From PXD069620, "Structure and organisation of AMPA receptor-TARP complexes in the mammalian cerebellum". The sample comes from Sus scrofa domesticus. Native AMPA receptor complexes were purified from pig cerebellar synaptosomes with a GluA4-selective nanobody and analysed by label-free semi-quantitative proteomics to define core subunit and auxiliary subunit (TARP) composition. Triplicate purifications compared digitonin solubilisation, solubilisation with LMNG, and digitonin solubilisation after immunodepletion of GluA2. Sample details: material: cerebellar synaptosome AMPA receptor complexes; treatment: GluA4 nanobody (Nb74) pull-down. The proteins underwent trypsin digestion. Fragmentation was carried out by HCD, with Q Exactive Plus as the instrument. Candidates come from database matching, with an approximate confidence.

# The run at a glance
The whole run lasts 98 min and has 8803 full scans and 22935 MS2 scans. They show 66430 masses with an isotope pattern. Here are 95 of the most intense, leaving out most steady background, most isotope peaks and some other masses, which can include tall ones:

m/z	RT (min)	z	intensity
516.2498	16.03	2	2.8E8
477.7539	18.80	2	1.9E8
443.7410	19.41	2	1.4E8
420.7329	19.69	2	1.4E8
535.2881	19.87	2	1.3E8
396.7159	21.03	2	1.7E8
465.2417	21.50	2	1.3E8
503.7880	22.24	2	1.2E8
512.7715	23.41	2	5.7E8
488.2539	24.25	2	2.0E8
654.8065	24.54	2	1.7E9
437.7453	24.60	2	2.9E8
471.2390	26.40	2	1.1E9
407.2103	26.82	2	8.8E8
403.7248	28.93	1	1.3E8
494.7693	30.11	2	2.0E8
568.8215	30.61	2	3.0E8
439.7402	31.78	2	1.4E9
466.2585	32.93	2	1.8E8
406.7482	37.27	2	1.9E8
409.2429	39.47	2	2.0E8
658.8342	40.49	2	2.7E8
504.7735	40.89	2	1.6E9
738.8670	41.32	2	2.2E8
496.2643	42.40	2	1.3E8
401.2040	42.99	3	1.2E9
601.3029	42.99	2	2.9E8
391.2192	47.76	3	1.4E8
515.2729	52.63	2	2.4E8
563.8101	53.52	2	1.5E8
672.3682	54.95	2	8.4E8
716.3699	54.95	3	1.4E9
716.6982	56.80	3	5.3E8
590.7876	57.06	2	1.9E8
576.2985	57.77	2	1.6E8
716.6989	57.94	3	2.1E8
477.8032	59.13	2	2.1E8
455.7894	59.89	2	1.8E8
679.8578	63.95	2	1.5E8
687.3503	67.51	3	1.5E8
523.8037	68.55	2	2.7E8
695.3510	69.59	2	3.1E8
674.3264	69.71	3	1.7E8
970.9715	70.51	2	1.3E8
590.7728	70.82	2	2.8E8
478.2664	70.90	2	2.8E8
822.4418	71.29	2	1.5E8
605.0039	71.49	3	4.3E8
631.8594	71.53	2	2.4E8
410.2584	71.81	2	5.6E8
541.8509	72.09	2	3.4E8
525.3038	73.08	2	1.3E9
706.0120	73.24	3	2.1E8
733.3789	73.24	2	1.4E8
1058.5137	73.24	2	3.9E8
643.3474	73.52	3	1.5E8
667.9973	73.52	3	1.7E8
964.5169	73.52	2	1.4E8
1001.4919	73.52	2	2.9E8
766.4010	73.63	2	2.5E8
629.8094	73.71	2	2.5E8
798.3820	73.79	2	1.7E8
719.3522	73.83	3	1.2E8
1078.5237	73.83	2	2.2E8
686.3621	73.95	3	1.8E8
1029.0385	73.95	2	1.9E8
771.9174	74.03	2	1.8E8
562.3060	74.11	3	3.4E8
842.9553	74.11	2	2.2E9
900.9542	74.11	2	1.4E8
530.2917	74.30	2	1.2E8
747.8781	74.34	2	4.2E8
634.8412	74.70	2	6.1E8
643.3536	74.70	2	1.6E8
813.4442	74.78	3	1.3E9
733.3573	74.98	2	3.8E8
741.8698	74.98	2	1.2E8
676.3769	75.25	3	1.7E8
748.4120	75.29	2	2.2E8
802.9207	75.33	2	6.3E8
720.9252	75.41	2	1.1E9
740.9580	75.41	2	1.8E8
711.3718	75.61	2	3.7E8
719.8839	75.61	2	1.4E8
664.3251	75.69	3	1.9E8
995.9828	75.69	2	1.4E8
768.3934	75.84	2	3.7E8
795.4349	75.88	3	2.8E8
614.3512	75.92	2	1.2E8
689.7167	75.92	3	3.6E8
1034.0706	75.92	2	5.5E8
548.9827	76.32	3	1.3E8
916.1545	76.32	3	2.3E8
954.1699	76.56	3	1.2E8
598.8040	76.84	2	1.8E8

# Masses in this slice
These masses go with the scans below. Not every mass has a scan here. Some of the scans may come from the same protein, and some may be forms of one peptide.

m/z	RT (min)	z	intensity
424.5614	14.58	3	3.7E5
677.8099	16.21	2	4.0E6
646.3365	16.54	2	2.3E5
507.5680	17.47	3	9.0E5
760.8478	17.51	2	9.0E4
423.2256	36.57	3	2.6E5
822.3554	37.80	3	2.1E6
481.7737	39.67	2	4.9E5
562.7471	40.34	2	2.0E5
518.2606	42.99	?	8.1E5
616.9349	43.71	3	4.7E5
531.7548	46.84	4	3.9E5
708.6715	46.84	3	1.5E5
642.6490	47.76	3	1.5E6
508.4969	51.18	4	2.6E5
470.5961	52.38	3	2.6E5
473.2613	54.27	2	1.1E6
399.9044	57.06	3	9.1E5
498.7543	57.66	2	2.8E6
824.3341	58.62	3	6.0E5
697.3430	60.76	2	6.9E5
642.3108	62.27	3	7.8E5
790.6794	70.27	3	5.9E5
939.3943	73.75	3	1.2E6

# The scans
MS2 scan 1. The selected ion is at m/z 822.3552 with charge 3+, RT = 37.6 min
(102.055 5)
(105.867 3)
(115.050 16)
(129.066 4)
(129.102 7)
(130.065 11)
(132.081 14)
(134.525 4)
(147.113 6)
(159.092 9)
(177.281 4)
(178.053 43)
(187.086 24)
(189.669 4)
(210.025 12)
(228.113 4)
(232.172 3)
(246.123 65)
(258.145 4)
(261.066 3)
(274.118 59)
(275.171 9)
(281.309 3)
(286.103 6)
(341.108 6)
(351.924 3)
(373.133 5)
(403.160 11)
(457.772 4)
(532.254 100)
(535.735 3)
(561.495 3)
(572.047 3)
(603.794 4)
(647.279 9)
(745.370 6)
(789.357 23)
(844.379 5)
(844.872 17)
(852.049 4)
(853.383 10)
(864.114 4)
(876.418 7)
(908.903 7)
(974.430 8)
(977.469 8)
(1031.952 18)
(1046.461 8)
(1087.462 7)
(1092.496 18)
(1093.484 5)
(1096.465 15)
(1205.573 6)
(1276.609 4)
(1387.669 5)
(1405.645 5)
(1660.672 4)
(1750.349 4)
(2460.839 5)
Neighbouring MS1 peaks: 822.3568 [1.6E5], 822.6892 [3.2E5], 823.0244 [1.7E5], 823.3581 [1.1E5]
Putative IDs: {"SWEDNQQGDEALDTTKDPC[+57.0215]QK": 0.99}
Protein: Testican-2 (A0A481D6I2)
Annotated peaks: 102.055 = immonium E | 129.102 = y1-H2O | 147.113 = y1 | 159.092 = immonium W | 246.123 = a2 | 258.145 = y2-NH3 | 274.118 = b2 | 275.171 = y2 | 373.133 = internal GDEA | 403.160 = b3 | 532.254 = y4 | 647.279 = y5 | 789.357 = y14 2+ | 844.379 = y15-H2O 2+ | 844.872 = y15-NH3 2+ | 853.383 = y15 2+ | 876.418 = y7 | 908.903 = y16-NH3 2+ | 974.430 = y17 2+ | 977.469 = y8 | 1031.952 = y18 2+ | 1087.462 = y19-H2O 2+ | 1092.496 = y9 | 1096.465 = y19 2+ | 1205.573 = y10 | 1276.609 = y11 | 1387.669 = y12-H2O | 1405.645 = y12

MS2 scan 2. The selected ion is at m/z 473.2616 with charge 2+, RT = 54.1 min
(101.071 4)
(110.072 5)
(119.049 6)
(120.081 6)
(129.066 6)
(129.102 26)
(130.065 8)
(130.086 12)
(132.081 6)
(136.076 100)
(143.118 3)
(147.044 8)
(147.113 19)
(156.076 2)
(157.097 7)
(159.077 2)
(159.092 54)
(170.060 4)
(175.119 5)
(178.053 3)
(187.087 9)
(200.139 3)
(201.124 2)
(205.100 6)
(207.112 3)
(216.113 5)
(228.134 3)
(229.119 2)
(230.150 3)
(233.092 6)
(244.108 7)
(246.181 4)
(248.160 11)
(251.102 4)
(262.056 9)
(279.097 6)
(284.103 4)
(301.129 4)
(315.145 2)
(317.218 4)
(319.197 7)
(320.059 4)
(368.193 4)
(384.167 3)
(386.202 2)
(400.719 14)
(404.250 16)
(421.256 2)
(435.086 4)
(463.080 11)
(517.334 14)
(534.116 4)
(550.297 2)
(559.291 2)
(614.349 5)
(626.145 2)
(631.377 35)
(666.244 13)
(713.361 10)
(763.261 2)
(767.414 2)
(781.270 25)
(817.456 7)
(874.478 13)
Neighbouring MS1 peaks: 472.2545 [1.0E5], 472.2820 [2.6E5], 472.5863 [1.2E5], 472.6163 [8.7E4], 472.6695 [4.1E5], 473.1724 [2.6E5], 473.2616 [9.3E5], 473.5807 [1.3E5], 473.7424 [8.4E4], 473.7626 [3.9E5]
Putative IDs: {"AGWNLSAVK": 0.99}
Protein: CD5 molecule like (CD5L, F1RN76)
Annotated peaks: 101.071 = a2 | 129.066 = b2 | 129.102 = y1-H2O | 130.086 = y1-NH3 | 147.113 = y1 | 159.092 = immonium W | 246.181 = y2 | 315.145 = b3 | 317.218 = y3 | 386.202 = internal NLSA | 400.719 = y7-NH3 2+ | 404.250 = y4 | 517.334 = y5 | 614.349 = y6-NH3 | 631.377 = y6 | 817.456 = y7 | 874.478 = y8

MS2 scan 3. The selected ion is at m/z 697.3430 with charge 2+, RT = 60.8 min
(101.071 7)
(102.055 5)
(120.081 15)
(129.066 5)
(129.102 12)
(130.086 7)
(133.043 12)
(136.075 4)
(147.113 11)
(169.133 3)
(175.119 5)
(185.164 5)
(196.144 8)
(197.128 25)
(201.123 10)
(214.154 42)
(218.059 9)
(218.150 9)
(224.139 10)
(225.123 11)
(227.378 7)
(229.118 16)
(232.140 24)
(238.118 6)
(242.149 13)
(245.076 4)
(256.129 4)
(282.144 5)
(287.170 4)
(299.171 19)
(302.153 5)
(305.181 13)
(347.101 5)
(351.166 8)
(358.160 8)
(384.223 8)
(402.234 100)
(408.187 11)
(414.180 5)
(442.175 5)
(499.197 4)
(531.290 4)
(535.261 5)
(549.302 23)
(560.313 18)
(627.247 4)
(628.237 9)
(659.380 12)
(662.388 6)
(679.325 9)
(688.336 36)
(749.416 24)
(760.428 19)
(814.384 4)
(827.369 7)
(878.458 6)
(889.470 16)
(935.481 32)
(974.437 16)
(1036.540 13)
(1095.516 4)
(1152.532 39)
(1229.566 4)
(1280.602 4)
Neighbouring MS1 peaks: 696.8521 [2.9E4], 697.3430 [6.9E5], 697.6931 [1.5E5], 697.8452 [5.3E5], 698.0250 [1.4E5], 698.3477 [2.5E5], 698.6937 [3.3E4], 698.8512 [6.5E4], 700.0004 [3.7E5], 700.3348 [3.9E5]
Putative IDs: {"QLGC[+57.0215]GESLFPSAK": 0.99}
Protein: CD5 molecule like (CD5L, F1RN76)
Annotated peaks: 101.071 = a1 | 102.055 = immonium E | 120.081 = immonium F | 129.102 = y1-H2O | 130.086 = y1-NH3 | 133.043 = immonium C(cam) | 147.113 = y1 | 201.123 = y2-NH3 | 214.154 = a2 | 218.059 = internal GC[+57.0215] | 218.150 = y2 | 224.139 = b2-H2O | 225.123 = b2-NH3 | 238.118 = internal PSA-H2O | 242.149 = b2 | 256.129 = internal PSA | 282.144 = b3-NH3 | 287.170 = y3-H2O | 299.171 = b3 | 305.181 = y3 | 347.101 = internal C[+57.0215]GE | 384.223 = y4-H2O | 402.234 = y4 | 442.175 = b4-NH3 | 499.197 = b5-NH3 | 531.290 = y5-H2O | 549.302 = y5 | 628.237 = b6-NH3 | 662.388 = y6 | 688.336 = parent-H2O 2+ | 749.416 = y7 | 827.369 = b8-H2O | 878.458 = y8 | 935.481 = y9 | 974.437 = b9-H2O | 1095.516 = y10 | 1152.532 = y11 | 1229.566 = b12-H2O

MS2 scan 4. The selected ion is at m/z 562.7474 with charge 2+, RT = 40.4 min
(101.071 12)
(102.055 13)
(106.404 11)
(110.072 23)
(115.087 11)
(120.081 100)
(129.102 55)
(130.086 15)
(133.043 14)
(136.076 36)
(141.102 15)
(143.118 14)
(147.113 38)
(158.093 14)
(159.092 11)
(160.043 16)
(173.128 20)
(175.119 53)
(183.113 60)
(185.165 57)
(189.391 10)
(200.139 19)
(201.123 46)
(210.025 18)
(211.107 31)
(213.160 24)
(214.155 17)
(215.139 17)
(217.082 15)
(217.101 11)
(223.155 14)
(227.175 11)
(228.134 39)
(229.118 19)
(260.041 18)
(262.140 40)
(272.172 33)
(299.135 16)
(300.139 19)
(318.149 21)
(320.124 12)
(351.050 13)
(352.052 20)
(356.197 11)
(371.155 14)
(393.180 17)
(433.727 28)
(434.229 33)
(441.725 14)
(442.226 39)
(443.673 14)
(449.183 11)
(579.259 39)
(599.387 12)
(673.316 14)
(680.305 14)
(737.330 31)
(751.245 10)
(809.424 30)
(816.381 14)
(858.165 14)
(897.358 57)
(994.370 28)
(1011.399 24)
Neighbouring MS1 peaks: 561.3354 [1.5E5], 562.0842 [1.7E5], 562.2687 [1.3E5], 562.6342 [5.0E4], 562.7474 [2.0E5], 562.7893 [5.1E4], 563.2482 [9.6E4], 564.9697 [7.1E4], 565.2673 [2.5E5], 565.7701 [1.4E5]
Putative IDs: {"LNC[+57.0215]GTWMDK": 0.99}
Protein: Glycogen debranching enzyme (A0A8D2C351)
Annotated peaks: 129.102 = y1-H2O | 130.086 = y1-NH3 | 133.043 = immonium C(cam) | 147.113 = y1 | 159.092 = immonium W | 200.139 = a2 | 211.107 = b2-NH3 | 228.134 = b2 | 262.140 = y2 | 393.180 = y3 | 449.183 = y7 2+ | 579.259 = y4 | 680.305 = y5 | 737.330 = y6 | 897.358 = y7 | 994.370 = y8-NH3 | 1011.399 = y8

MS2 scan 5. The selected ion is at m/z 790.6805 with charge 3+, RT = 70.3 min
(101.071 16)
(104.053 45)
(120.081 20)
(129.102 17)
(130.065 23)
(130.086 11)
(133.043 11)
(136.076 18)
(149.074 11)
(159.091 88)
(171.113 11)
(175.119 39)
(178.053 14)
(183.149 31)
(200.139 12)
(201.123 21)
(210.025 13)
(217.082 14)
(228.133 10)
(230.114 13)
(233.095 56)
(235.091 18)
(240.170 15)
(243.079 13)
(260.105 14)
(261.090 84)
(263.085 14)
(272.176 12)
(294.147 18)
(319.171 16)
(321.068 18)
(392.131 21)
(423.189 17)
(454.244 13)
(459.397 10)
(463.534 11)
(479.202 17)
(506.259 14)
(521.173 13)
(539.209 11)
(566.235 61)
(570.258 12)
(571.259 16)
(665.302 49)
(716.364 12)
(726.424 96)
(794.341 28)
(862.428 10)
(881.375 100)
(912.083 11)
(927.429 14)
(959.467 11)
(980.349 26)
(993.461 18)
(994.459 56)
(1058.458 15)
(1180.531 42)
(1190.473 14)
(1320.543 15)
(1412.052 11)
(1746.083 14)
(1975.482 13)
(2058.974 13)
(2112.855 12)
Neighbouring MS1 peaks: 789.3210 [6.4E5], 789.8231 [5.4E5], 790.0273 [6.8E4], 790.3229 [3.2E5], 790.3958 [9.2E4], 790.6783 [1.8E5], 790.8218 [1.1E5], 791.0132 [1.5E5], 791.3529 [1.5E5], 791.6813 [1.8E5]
Putative IDs: {"C[+57.0215]C[+57.0215]STTQGQGPIWLSEVSC[+57.0215]SGR": 0.99}
Protein: CD5 molecule like (CD5L, F1RN76)
Annotated peaks: 101.071 = immonium Q | 133.043 = a1 | 159.091 = immonium W | 175.119 = y1 | 319.171 = y3 | 321.068 = b2 | 454.244 = internal GPIW | 479.202 = y4 | 566.235 = y5 | 665.302 = y6 | 794.341 = y7 | 881.375 = y8 | 980.349 = b9 | 994.459 = y9 | 1180.531 = y10

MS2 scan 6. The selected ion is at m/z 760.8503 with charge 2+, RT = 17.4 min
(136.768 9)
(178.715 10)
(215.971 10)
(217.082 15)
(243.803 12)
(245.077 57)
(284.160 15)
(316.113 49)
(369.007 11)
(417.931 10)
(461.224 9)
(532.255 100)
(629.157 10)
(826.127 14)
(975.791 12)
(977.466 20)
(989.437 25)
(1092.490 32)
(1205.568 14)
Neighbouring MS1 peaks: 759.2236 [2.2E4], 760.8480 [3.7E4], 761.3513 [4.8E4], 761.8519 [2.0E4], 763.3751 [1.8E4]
Compared with scan 1, this peptide measures about 944.36 Da lighter. Recurring here: scan 1's y4, y8, y9 and y10.
Putative IDs: {"DEALDTTKDPC[+57.0215]QK": 0.90}
Protein: Testican-2 (A0A481D6I2)
Annotated peaks: 217.082 = a2 | 245.077 = b2 | 316.113 = b3 | 532.255 = y4 | 977.466 = y8 | 989.437 = b9 | 1092.490 = y9 | 1205.568 = y10

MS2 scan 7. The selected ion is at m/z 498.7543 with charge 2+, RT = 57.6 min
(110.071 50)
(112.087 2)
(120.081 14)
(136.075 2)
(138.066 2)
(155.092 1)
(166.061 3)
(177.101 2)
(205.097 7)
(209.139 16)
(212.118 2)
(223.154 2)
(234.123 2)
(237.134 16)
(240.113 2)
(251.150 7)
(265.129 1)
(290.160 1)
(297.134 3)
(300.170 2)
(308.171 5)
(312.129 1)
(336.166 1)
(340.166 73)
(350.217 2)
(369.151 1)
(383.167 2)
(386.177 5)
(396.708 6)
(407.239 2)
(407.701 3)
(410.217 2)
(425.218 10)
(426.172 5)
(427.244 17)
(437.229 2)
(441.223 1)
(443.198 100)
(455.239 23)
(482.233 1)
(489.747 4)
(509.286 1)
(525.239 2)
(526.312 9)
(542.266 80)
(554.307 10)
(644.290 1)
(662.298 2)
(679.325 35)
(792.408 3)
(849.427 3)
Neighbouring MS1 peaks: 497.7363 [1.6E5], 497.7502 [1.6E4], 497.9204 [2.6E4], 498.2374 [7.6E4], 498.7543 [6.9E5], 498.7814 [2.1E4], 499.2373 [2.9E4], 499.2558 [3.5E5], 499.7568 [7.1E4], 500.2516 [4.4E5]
Putative IDs: unknown

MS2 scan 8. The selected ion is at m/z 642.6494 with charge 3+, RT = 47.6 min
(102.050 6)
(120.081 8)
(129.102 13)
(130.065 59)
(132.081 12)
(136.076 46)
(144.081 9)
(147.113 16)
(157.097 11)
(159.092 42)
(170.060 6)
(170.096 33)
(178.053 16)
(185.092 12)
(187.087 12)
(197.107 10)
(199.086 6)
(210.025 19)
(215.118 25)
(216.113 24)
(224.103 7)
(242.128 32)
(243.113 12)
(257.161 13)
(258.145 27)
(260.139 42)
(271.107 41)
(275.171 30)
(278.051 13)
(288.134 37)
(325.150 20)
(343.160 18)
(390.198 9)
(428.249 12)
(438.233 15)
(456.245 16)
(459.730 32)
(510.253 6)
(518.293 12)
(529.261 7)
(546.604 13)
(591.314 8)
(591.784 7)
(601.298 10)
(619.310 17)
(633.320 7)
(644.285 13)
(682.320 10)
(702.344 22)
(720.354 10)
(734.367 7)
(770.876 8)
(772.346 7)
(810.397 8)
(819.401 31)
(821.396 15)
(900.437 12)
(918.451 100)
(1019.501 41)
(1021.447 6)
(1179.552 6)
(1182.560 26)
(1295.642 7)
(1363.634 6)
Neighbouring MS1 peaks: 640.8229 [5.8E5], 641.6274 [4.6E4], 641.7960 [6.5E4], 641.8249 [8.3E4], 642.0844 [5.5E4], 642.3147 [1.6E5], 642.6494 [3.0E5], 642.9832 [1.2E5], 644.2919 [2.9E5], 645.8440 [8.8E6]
Putative IDs: {"WTPSGTLYTPSTDKDQK picked at isotope +1": 0.99}
Protein: CD5 molecule like (CD5L, F1RN76)
Annotated peaks: 129.102 = y1-H2O | 136.076 = immonium Y | 147.113 = y1 | 157.097 = internal PS-CO | 159.092 = immonium W | 185.092 = internal PS | 187.087 = y3-NH3 2+ | 257.161 = y2-H2O | 258.145 = y2-NH3 | 260.139 = a2 | 275.171 = y2 | 288.134 = b2 | 343.160 = internal TPSG | 390.198 = y3 | 456.245 = internal PSGTL | 459.730 = y8 2+ | 510.253 = y9 2+ | 518.293 = y4 | 529.261 = internal PSTDK | 546.604 = y15 3+ | 591.784 = y10 2+ | 619.310 = internal PSGTLY | 633.320 = y5 | 644.285 = internal PSTDKD | 734.367 = y6 | 770.876 = y14 2+ | 810.397 = y15-H2O 2+ | 819.401 = y15 2+ | 821.396 = y7 | 900.437 = y8-H2O | 918.451 = y8 | 1019.501 = y9 | 1182.560 = y10 | 1295.642 = y11

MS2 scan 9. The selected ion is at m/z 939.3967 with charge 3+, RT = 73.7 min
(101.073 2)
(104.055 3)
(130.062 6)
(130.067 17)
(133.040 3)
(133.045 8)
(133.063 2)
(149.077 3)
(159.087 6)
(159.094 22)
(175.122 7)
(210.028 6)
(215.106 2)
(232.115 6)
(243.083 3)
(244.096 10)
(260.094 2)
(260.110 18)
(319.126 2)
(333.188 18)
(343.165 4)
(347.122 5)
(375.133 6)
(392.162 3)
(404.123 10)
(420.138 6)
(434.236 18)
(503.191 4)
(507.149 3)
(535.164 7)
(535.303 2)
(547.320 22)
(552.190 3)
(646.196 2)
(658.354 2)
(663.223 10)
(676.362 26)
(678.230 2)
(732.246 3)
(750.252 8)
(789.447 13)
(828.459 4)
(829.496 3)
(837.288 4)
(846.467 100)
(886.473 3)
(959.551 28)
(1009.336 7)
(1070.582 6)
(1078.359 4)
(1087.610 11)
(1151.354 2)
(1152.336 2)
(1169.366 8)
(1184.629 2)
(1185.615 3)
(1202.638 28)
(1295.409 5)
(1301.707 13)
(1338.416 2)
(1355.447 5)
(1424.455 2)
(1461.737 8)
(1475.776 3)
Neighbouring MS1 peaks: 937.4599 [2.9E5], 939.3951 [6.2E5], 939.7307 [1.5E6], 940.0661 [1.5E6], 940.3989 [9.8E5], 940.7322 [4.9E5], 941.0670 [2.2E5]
Putative IDs: {"MQC[+57.0215]DQSSGDC[+57.0215]WC[+57.0215]VDQLGLELTGTR": 0.99}
Protein: Testican-2 (A0A481D6I2)
Annotated peaks: 104.055 = immonium M | 159.094 = immonium W | 175.122 = y1 | 232.115 = a2 | 243.083 = b2-NH3 | 260.110 = b2 | 333.188 = y3 | 347.122 = internal SSGD | 375.133 = internal C[+57.0215]VD | 404.123 = internal QC[+57.0215]D | 420.138 = b3 | 434.236 = y4 | 503.191 = internal C[+57.0215]VDQ | 507.149 = internal C[+57.0215]WC[+57.0215] | 535.164 = b4 | 535.303 = y10-H2O 2+ | 547.320 = y5 | 646.196 = b5-NH3 | 658.354 = y6-H2O | 663.223 = b5 | 676.362 = y6 | 732.246 = b6-H2O | 750.252 = b6 | 789.447 = y7 | 828.459 = y8-H2O | 837.288 = b7 | 846.467 = y8 | 959.551 = y9 | 1009.336 = b9 | 1070.582 = y10-NH3 | 1087.610 = y10 | 1151.354 = b10-H2O | 1152.336 = b10-NH3 | 1169.366 = b10 | 1184.629 = y11-H2O | 1185.615 = y11-NH3 | 1202.638 = y11 | 1301.707 = y12 | 1338.416 = b11-NH3 | 1355.447 = b11 | 1461.737 = y13

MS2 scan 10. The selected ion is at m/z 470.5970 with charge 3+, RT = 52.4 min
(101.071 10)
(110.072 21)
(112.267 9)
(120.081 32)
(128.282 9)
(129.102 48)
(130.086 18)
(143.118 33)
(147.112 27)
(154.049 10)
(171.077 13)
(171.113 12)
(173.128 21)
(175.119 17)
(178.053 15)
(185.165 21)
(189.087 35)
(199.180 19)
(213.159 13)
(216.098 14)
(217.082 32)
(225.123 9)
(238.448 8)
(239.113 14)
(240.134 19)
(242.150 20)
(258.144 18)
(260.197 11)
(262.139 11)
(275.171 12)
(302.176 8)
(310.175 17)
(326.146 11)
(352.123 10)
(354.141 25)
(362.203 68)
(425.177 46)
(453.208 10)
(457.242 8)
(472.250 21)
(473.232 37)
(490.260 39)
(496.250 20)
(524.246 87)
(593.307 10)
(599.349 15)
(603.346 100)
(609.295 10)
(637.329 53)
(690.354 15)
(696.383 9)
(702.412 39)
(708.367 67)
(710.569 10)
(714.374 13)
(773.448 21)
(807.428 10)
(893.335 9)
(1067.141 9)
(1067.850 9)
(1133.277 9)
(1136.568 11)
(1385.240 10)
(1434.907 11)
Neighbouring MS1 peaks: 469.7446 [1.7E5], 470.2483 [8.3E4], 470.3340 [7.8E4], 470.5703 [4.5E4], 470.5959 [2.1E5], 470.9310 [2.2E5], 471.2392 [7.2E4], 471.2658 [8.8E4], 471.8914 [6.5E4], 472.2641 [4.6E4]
Putative IDs: {"THDAVLAVIQSQK": 0.99}
Protein: C-type lectin domain family 2 member L (CLEC2L, A0A8D0X7P0)
Annotated peaks: 101.071 = immonium Q | 110.072 = immonium H | 129.102 = y1-H2O | 130.086 = y1-NH3 | 143.118 = internal AV-CO | 147.112 = y1 | 171.113 = internal AV | 185.165 = internal VL-CO | 213.159 = internal VL | 216.098 = internal QS | 239.113 = b2 | 242.150 = internal IQ | 258.144 = y2-NH3 | 275.171 = y2 | 302.176 = y5 2+ | 326.146 = a3 | 354.141 = b3 | 362.203 = y3 | 425.177 = b4 | 457.242 = internal IQSQ | 472.250 = y4-H2O | 473.232 = y4-NH3 | 490.260 = y4 | 496.250 = a5 | 524.246 = b5 | 603.346 = y5 | 637.329 = b6 | 690.354 = b7-H2O | 702.412 = y6 | 708.367 = b7 | 773.448 = y7 | 807.428 = b8

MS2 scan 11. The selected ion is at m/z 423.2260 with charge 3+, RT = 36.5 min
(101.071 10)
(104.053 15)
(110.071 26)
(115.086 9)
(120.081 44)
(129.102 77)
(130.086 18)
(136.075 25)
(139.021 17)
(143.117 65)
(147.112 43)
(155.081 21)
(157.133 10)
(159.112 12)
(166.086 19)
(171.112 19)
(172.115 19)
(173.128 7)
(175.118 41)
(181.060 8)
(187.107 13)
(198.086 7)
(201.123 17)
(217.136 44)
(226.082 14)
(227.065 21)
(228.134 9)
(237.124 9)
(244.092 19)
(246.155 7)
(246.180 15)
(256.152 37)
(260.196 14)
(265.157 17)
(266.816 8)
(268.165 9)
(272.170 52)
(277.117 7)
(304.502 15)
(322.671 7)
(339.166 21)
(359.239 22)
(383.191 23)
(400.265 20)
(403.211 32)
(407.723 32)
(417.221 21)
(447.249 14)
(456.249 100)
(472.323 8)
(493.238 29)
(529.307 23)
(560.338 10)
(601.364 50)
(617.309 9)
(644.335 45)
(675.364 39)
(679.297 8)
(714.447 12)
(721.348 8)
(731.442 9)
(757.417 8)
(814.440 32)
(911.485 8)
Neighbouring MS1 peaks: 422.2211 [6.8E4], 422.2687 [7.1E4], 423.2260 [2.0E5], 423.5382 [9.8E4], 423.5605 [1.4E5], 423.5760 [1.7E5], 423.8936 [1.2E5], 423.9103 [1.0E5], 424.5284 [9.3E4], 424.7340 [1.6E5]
Putative IDs: {"QDLPGLDEKPR": 0.99}
Protein: Heat shock protein 105 kDa (Hsph1, A4UTN7)
Annotated peaks: 101.071 = a1 | 143.117 = internal GL-CO | 155.081 = internal PG | 171.112 = internal GL | 175.118 = y1 | 226.082 = b2-H2O | 227.065 = b2-NH3 | 244.092 = b2 | 256.152 = y4-H2O 2+ | 265.157 = y4 2+ | 268.165 = internal LPG | 272.170 = y2 | 304.502 = y8 3+ | 322.671 = y5 2+ | 339.166 = b3-H2O | 383.191 = internal DLPG | 400.265 = y3 | 407.723 = y7 2+ | 417.221 = parent-H2O 3+ | 447.249 = y8-H2O 2+ | 456.249 = y8 2+ | 493.238 = b5-H2O | 529.307 = y4 | 644.335 = y5 | 721.348 = b7-H2O | 757.417 = y6 | 814.440 = y7 | 911.485 = y8

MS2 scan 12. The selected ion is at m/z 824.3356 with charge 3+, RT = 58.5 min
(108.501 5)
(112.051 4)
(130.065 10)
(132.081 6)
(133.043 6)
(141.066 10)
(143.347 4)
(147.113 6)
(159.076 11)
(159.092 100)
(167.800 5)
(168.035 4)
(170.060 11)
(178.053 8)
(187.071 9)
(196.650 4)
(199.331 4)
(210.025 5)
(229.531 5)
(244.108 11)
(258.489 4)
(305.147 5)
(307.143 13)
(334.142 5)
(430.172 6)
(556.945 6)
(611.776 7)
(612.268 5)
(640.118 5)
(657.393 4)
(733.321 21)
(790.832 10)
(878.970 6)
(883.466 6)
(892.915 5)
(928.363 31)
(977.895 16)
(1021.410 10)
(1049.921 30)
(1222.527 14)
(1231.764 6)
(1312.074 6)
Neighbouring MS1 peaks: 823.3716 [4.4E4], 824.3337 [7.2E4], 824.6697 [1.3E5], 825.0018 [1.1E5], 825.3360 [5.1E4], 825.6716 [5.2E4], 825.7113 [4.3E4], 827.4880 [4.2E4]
Putative IDs: {"GEWGSVC[+57.0215]DDGWGEEEDRTVC[+57.0215]K": 0.99}
Protein: CD5 molecule like (CD5L, F1RN76)
Annotated peaks: 133.043 = immonium C(cam) | 147.113 = y1 | 159.076 = a2 | 159.092 = immonium W | 187.071 = b2 | 244.108 = internal WG | 307.143 = y2 | 430.172 = b4 | 611.776 = y10 2+ | 733.321 = y12 2+ | 790.832 = y13 2+ | 928.363 = y15 2+ | 977.895 = y16 2+ | 1021.410 = y17 2+ | 1049.921 = y18 2+ | 1222.527 = y10

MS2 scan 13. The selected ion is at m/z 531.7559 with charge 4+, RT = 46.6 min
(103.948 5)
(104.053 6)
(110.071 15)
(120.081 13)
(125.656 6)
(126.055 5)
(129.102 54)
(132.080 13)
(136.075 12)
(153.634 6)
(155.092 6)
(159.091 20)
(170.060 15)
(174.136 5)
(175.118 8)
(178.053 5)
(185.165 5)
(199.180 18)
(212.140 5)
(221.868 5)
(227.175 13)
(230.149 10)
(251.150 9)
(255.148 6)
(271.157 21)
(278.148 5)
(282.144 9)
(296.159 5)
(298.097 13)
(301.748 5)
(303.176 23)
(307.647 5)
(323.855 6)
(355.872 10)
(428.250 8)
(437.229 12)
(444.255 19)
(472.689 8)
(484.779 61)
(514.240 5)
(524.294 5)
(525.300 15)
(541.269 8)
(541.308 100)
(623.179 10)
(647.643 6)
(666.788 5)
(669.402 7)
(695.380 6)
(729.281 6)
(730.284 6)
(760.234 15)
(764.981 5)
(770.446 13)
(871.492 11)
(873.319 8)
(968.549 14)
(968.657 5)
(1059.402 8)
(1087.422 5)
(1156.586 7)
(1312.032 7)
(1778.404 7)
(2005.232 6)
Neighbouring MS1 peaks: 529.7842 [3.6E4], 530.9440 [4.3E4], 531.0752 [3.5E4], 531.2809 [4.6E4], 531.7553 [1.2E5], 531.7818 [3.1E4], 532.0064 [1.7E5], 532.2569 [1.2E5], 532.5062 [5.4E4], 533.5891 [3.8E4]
Putative IDs: {"WLHC[+57.0215]MTDDPPTTKPPTAR": 0.99}
Protein: NADH dehydrogenase [ubiquinone] 1 alpha subcomplex subunit 12 (A0A481D198)
Annotated peaks: 104.053 = immonium M | 110.071 = immonium H | 159.091 = immonium W | 175.118 = y1 | 212.140 = internal TK-H2O | 230.149 = internal TK | 251.150 = internal LH | 271.157 = y5 2+ | 278.148 = internal PPT-H2O | 296.159 = internal PPT | 298.097 = internal HC[+57.0215] | 355.872 = y10 3+ | 428.250 = internal PTTK | 437.229 = b3 | 444.255 = y4 | 472.689 = b7 2+ | 484.779 = y9 2+ | 524.294 = y10-H2O 2+ | 525.300 = internal PPTTK | 541.308 = y5 | 669.402 = y6 | 770.446 = y7 | 871.492 = y8 | 968.549 = y9 | 1059.402 = b8

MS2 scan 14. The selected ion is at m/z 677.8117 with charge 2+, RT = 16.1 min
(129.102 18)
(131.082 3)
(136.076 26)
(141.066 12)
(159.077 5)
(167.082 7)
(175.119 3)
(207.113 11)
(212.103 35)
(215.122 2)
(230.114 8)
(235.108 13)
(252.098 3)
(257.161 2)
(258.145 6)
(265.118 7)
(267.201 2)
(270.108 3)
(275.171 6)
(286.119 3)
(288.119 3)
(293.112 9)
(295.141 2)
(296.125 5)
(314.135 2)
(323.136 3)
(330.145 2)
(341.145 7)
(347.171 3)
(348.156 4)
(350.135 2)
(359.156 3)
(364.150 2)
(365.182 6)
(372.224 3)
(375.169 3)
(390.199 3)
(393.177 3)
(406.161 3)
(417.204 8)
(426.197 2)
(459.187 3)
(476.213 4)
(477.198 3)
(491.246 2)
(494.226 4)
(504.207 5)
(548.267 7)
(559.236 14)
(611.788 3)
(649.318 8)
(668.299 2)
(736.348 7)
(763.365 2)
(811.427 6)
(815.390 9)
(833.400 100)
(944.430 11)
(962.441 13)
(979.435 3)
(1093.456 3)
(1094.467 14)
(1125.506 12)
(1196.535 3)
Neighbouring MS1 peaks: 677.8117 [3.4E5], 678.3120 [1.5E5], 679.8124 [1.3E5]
Putative IDs: {"GTAYEPSTGTDQK": 0.99}
Protein: CD5 molecule like (CD5L, F1RN76)
Annotated peaks: 129.102 = y1-H2O | 131.082 = a2 | 136.076 = immonium Y | 141.066 = b2-H2O | 159.077 = b2 | 207.113 = internal AY-CO | 212.103 = b3-H2O | 230.114 = b3 | 235.108 = internal AY | 257.161 = y2-H2O | 258.145 = y2-NH3 | 265.118 = internal YE-CO | 275.171 = y2 | 293.112 = internal YE | 296.125 = internal EPS-H2O | 314.135 = internal EPS | 364.150 = internal AYE | 365.182 = a4 | 375.169 = b4-H2O | 390.199 = y3 | 393.177 = b4 | 417.204 = y8 2+ | 477.198 = internal YEPS | 491.246 = y4 | 504.207 = b5-H2O | 548.267 = y5 | 559.236 = internal PSTGTD | 649.318 = y6 | 736.348 = y7 | 815.390 = y8-H2O | 833.400 = y8 | 944.430 = y9-H2O | 962.441 = y9 | 1125.506 = y10 | 1196.535 = y11

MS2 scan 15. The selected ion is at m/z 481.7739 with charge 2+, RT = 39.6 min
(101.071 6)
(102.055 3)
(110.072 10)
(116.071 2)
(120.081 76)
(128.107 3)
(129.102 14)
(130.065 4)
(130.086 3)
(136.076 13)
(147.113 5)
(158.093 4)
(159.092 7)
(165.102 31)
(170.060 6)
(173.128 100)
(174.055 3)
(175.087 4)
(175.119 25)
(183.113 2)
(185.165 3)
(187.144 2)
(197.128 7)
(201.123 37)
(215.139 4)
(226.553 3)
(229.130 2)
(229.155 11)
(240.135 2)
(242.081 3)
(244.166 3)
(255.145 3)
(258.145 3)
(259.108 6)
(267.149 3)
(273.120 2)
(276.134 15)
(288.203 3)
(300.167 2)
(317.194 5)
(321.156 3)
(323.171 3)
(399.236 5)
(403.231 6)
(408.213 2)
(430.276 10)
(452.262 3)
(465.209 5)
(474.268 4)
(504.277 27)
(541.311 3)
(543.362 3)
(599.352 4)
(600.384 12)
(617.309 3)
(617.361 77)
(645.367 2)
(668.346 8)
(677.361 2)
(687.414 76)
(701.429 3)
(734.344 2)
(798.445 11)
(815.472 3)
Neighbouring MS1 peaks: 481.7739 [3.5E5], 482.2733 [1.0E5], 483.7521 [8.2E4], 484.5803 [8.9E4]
Putative IDs: {"FQSGIIAAR": 0.99}
Protein: Glycogen debranching enzyme (A0A8D2C351)
Annotated peaks: 101.071 = immonium Q | 120.081 = immonium F | 158.093 = y1-NH3 | 175.119 = y1 | 229.130 = y2-NH3 | 240.135 = internal SGI-H2O | 258.145 = internal SGI | 259.108 = b2-NH3 | 273.120 = internal QSG | 276.134 = b2 | 300.167 = y3-NH3 | 317.194 = y3 | 399.236 = y8-H2O 2+ | 430.276 = y4 | 543.362 = y5 | 600.384 = y6 | 687.414 = y7 | 798.445 = y8-NH3 | 815.472 = y8

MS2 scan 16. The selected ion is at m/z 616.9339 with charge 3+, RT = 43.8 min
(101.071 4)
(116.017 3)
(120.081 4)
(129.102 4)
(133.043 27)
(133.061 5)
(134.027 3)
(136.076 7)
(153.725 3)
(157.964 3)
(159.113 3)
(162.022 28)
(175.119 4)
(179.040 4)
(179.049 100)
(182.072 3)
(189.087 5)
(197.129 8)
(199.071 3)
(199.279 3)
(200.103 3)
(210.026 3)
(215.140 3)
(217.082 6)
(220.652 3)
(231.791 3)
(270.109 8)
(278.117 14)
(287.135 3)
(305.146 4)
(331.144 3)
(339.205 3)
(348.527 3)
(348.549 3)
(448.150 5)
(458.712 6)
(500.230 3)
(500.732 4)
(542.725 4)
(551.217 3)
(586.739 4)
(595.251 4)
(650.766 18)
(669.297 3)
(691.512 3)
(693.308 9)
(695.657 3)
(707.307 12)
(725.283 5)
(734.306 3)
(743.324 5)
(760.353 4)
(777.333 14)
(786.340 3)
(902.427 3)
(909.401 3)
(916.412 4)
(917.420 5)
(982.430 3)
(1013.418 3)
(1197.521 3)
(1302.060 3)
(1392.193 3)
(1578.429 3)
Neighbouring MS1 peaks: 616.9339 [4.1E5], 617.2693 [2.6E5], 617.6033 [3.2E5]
Putative IDs: {"DTAC[+57.0215]KPC[+57.0215]HMAQLASVC[+57.0215]": 0.99}
Protein: Testican-2 (A0A481D6I2)
Annotated peaks: 101.071 = immonium Q | 133.043 = immonium C(cam) | 179.049 = y1 | 189.087 = a2 | 199.071 = b2-H2O | 200.103 = internal AQ | 217.082 = b2 | 270.109 = b3-H2O | 278.117 = y2 | 331.144 = internal MAQ | 448.150 = b4 | 551.217 = b9 2+ | 586.739 = b10 2+ | 650.766 = b11 2+ | 707.307 = b12 2+ | 725.283 = internal PC[+57.0215]HMAQ | 734.306 = b13-NH3 2+ | 777.333 = b14-H2O 2+ | 786.340 = b14 2+

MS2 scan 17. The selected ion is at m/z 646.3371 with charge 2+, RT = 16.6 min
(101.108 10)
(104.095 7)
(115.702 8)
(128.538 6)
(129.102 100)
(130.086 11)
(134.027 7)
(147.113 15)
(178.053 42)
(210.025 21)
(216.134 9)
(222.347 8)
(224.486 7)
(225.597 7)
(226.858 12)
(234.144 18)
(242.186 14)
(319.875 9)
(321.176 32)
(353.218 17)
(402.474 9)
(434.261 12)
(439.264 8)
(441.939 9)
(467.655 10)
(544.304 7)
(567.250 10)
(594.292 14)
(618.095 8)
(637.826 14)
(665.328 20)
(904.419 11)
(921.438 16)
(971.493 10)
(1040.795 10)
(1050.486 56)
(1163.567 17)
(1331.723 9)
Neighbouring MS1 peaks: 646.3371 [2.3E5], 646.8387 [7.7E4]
Putative IDs: {"KLEQQAC[+57.0215]LSSK": 0.99}
Protein: Testican-2 (A0A481D6I2)
Annotated peaks: 101.108 = a1 | 129.102 = y1-H2O | 130.086 = y1-NH3 | 147.113 = y1 | 216.134 = y2-H2O | 234.144 = y2 | 242.186 = b2 | 321.176 = y3 | 353.218 = b3-H2O | 434.261 = y4 | 594.292 = y5 | 637.826 = parent-NH3 2+ | 665.328 = y6 | 904.419 = y8-NH3 | 921.438 = y8 | 971.493 = b8 | 1050.486 = y9 | 1163.567 = y10

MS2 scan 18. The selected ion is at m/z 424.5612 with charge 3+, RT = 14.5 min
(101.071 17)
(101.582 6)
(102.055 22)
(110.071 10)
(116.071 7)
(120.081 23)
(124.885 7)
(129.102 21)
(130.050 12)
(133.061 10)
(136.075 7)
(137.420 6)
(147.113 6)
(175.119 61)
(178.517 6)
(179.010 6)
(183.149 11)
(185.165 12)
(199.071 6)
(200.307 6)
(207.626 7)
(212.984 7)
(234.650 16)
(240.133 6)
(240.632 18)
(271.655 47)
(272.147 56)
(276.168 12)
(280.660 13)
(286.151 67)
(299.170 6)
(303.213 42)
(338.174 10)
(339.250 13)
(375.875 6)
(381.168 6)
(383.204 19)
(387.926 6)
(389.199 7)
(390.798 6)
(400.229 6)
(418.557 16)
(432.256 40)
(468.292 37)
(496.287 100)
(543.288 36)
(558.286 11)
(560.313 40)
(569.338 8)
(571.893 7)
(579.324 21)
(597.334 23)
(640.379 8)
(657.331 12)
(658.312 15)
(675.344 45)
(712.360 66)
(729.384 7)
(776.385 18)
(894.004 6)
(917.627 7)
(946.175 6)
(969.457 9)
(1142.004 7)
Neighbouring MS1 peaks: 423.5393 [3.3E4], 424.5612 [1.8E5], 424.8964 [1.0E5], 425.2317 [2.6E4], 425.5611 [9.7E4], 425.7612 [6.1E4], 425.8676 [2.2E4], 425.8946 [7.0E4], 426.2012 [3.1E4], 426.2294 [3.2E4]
Putative IDs: {"[+42.0106]-SRPLTDQEKR": 0.99}
Protein: Alpha-1,4 glucan phosphorylase (A0A8D1BTD3)
Annotated peaks: 101.071 = immonium Q | 102.055 = a1 | 130.050 = b1 | 175.119 = y1 | 207.626 = y3-H2O 2+ | 240.133 = b4-NH3 2+ | 271.655 = y4-H2O 2+ | 272.147 = y4-NH3 2+ | 280.660 = y4 2+ | 286.151 = b2 | 299.170 = b5 2+ | 303.213 = y2 | 338.174 = y5 2+ | 383.204 = b3 | 418.557 = parent-H2O 3+ | 432.256 = y3 | 468.292 = a4 | 496.287 = b4 | 543.288 = y4-NH3 | 560.313 = y4 | 569.338 = a5 | 579.324 = b5-H2O | 597.334 = b5 | 657.331 = y5-H2O | 658.312 = y5-NH3 | 675.344 = y5 | 712.360 = b6 | 776.385 = y6 | 969.457 = b8

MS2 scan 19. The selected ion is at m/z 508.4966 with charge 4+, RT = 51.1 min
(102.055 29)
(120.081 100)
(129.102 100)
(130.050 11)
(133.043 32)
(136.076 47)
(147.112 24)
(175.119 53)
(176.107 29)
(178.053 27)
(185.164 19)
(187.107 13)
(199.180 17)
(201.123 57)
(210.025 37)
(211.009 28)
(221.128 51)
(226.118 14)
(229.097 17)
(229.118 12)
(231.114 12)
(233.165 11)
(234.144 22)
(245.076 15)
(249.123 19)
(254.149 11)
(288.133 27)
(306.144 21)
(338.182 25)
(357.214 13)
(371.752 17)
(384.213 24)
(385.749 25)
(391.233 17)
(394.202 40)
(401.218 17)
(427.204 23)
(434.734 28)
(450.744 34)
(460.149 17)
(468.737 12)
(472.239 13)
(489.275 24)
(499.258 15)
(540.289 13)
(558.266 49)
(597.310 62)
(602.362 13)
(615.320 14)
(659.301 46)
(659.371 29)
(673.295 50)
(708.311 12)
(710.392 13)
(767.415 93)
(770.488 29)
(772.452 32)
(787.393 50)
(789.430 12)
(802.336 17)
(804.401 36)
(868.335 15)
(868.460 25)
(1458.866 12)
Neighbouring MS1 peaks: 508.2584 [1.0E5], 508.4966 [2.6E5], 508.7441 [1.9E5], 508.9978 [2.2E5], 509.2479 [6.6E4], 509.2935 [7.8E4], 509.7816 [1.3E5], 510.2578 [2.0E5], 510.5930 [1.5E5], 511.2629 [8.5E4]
Putative IDs: {"KKPGVFIPSC[+57.0215]DEDGYYR": 0.90}
Protein: Testican-2 (A0A481D6I2)
Annotated peaks: 102.055 = immonium E | 120.081 = immonium F | 129.102 = b2 2+ | 133.043 = immonium C(cam) | 136.076 = immonium Y | 175.119 = y1 | 254.149 = internal PGV | 338.182 = y2 | 385.749 = b7 2+ | 401.218 = internal PGVF | 460.149 = internal PSC[+57.0215]D | 558.266 = y4 | 615.320 = b11 2+ | 673.295 = y5 | 770.488 = b7 | 802.336 = y6

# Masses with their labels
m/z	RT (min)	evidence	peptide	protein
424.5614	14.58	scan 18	[+42.0106]-SRPLTDQEKR	Alpha-1,4 glucan phosphorylase (A0A8D1BTD3)
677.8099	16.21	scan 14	GTAYEPSTGTDQK	CD5L
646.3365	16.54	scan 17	KLEQQAC[+57.0215]LSSK	Testican-2 (A0A481D6I2)
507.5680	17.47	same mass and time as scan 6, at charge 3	DEALDTTKDPC[+57.0215]QK	Testican-2 (A0A481D6I2)
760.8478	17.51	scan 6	DEALDTTKDPC[+57.0215]QK	Testican-2 (A0A481D6I2)
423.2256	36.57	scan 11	QDLPGLDEKPR	Hsph1
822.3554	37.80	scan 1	SWEDNQQGDEALDTTKDPC[+57.0215]QK	Testican-2 (A0A481D6I2)
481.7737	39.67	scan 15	FQSGIIAAR	Glycogen debranching enzyme (A0A8D2C351)
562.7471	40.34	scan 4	LNC[+57.0215]GTWMDK	Glycogen debranching enzyme (A0A8D2C351)
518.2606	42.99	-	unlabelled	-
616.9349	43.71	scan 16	DTAC[+57.0215]KPC[+57.0215]HMAQLASVC[+57.0215]	Testican-2 (A0A481D6I2)
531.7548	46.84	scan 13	WLHC[+57.0215]MTDDPPTTKPPTAR	NADH dehydrogenase [ubiquinone] 1 alpha subcomplex subunit 12 (A0A481D198)
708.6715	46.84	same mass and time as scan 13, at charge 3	WLHC[+57.0215]MTDDPPTTKPPTAR	NADH dehydrogenase [ubiquinone] 1 alpha subcomplex subunit 12 (A0A481D198)
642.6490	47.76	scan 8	WTPSGTLYTPSTDKDQK picked at isotope +1	CD5L
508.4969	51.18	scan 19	KKPGVFIPSC[+57.0215]DEDGYYR	Testican-2 (A0A481D6I2)
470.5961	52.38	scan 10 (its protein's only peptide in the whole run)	THDAVLAVIQSQK	CLEC2L (rests on one peptide)
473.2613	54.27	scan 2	AGWNLSAVK	CD5L
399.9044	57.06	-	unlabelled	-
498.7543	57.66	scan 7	unlabelled	-
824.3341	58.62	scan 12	GEWGSVC[+57.0215]DDGWGEEEDRTVC[+57.0215]K	CD5L
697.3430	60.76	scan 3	QLGC[+57.0215]GESLFPSAK	CD5L
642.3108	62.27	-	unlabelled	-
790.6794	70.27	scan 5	C[+57.0215]C[+57.0215]STTQGQGPIWLSEVSC[+57.0215]SGR	CD5L
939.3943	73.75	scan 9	MQC[+57.0215]DQSSGDC[+57.0215]WC[+57.0215]VDQLGLELTGTR	Testican-2 (A0A481D6I2)

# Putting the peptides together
- Scans 1, 6, 9, 16, 17 and 19: 6 peptides of Testican-2 (A0A481D6I2). These scans cover residues 72-92, 133-148, 160-170, 328-344 and 346-369 of its 405 residues.
- Scans 2, 3, 5, 8, 12 and 14: 6 peptides of CD5 molecule like (CD5L, F1RN76). These scans cover residues 72-88, 183-195, 393-401, 418-438 and 490-523 of its 583 residues.
- Scans 4 and 15: 2 peptides of Glycogen debranching enzyme (A0A8D2C351). These scans cover residues 703-711 and 1263-1271 of its 1541 residues.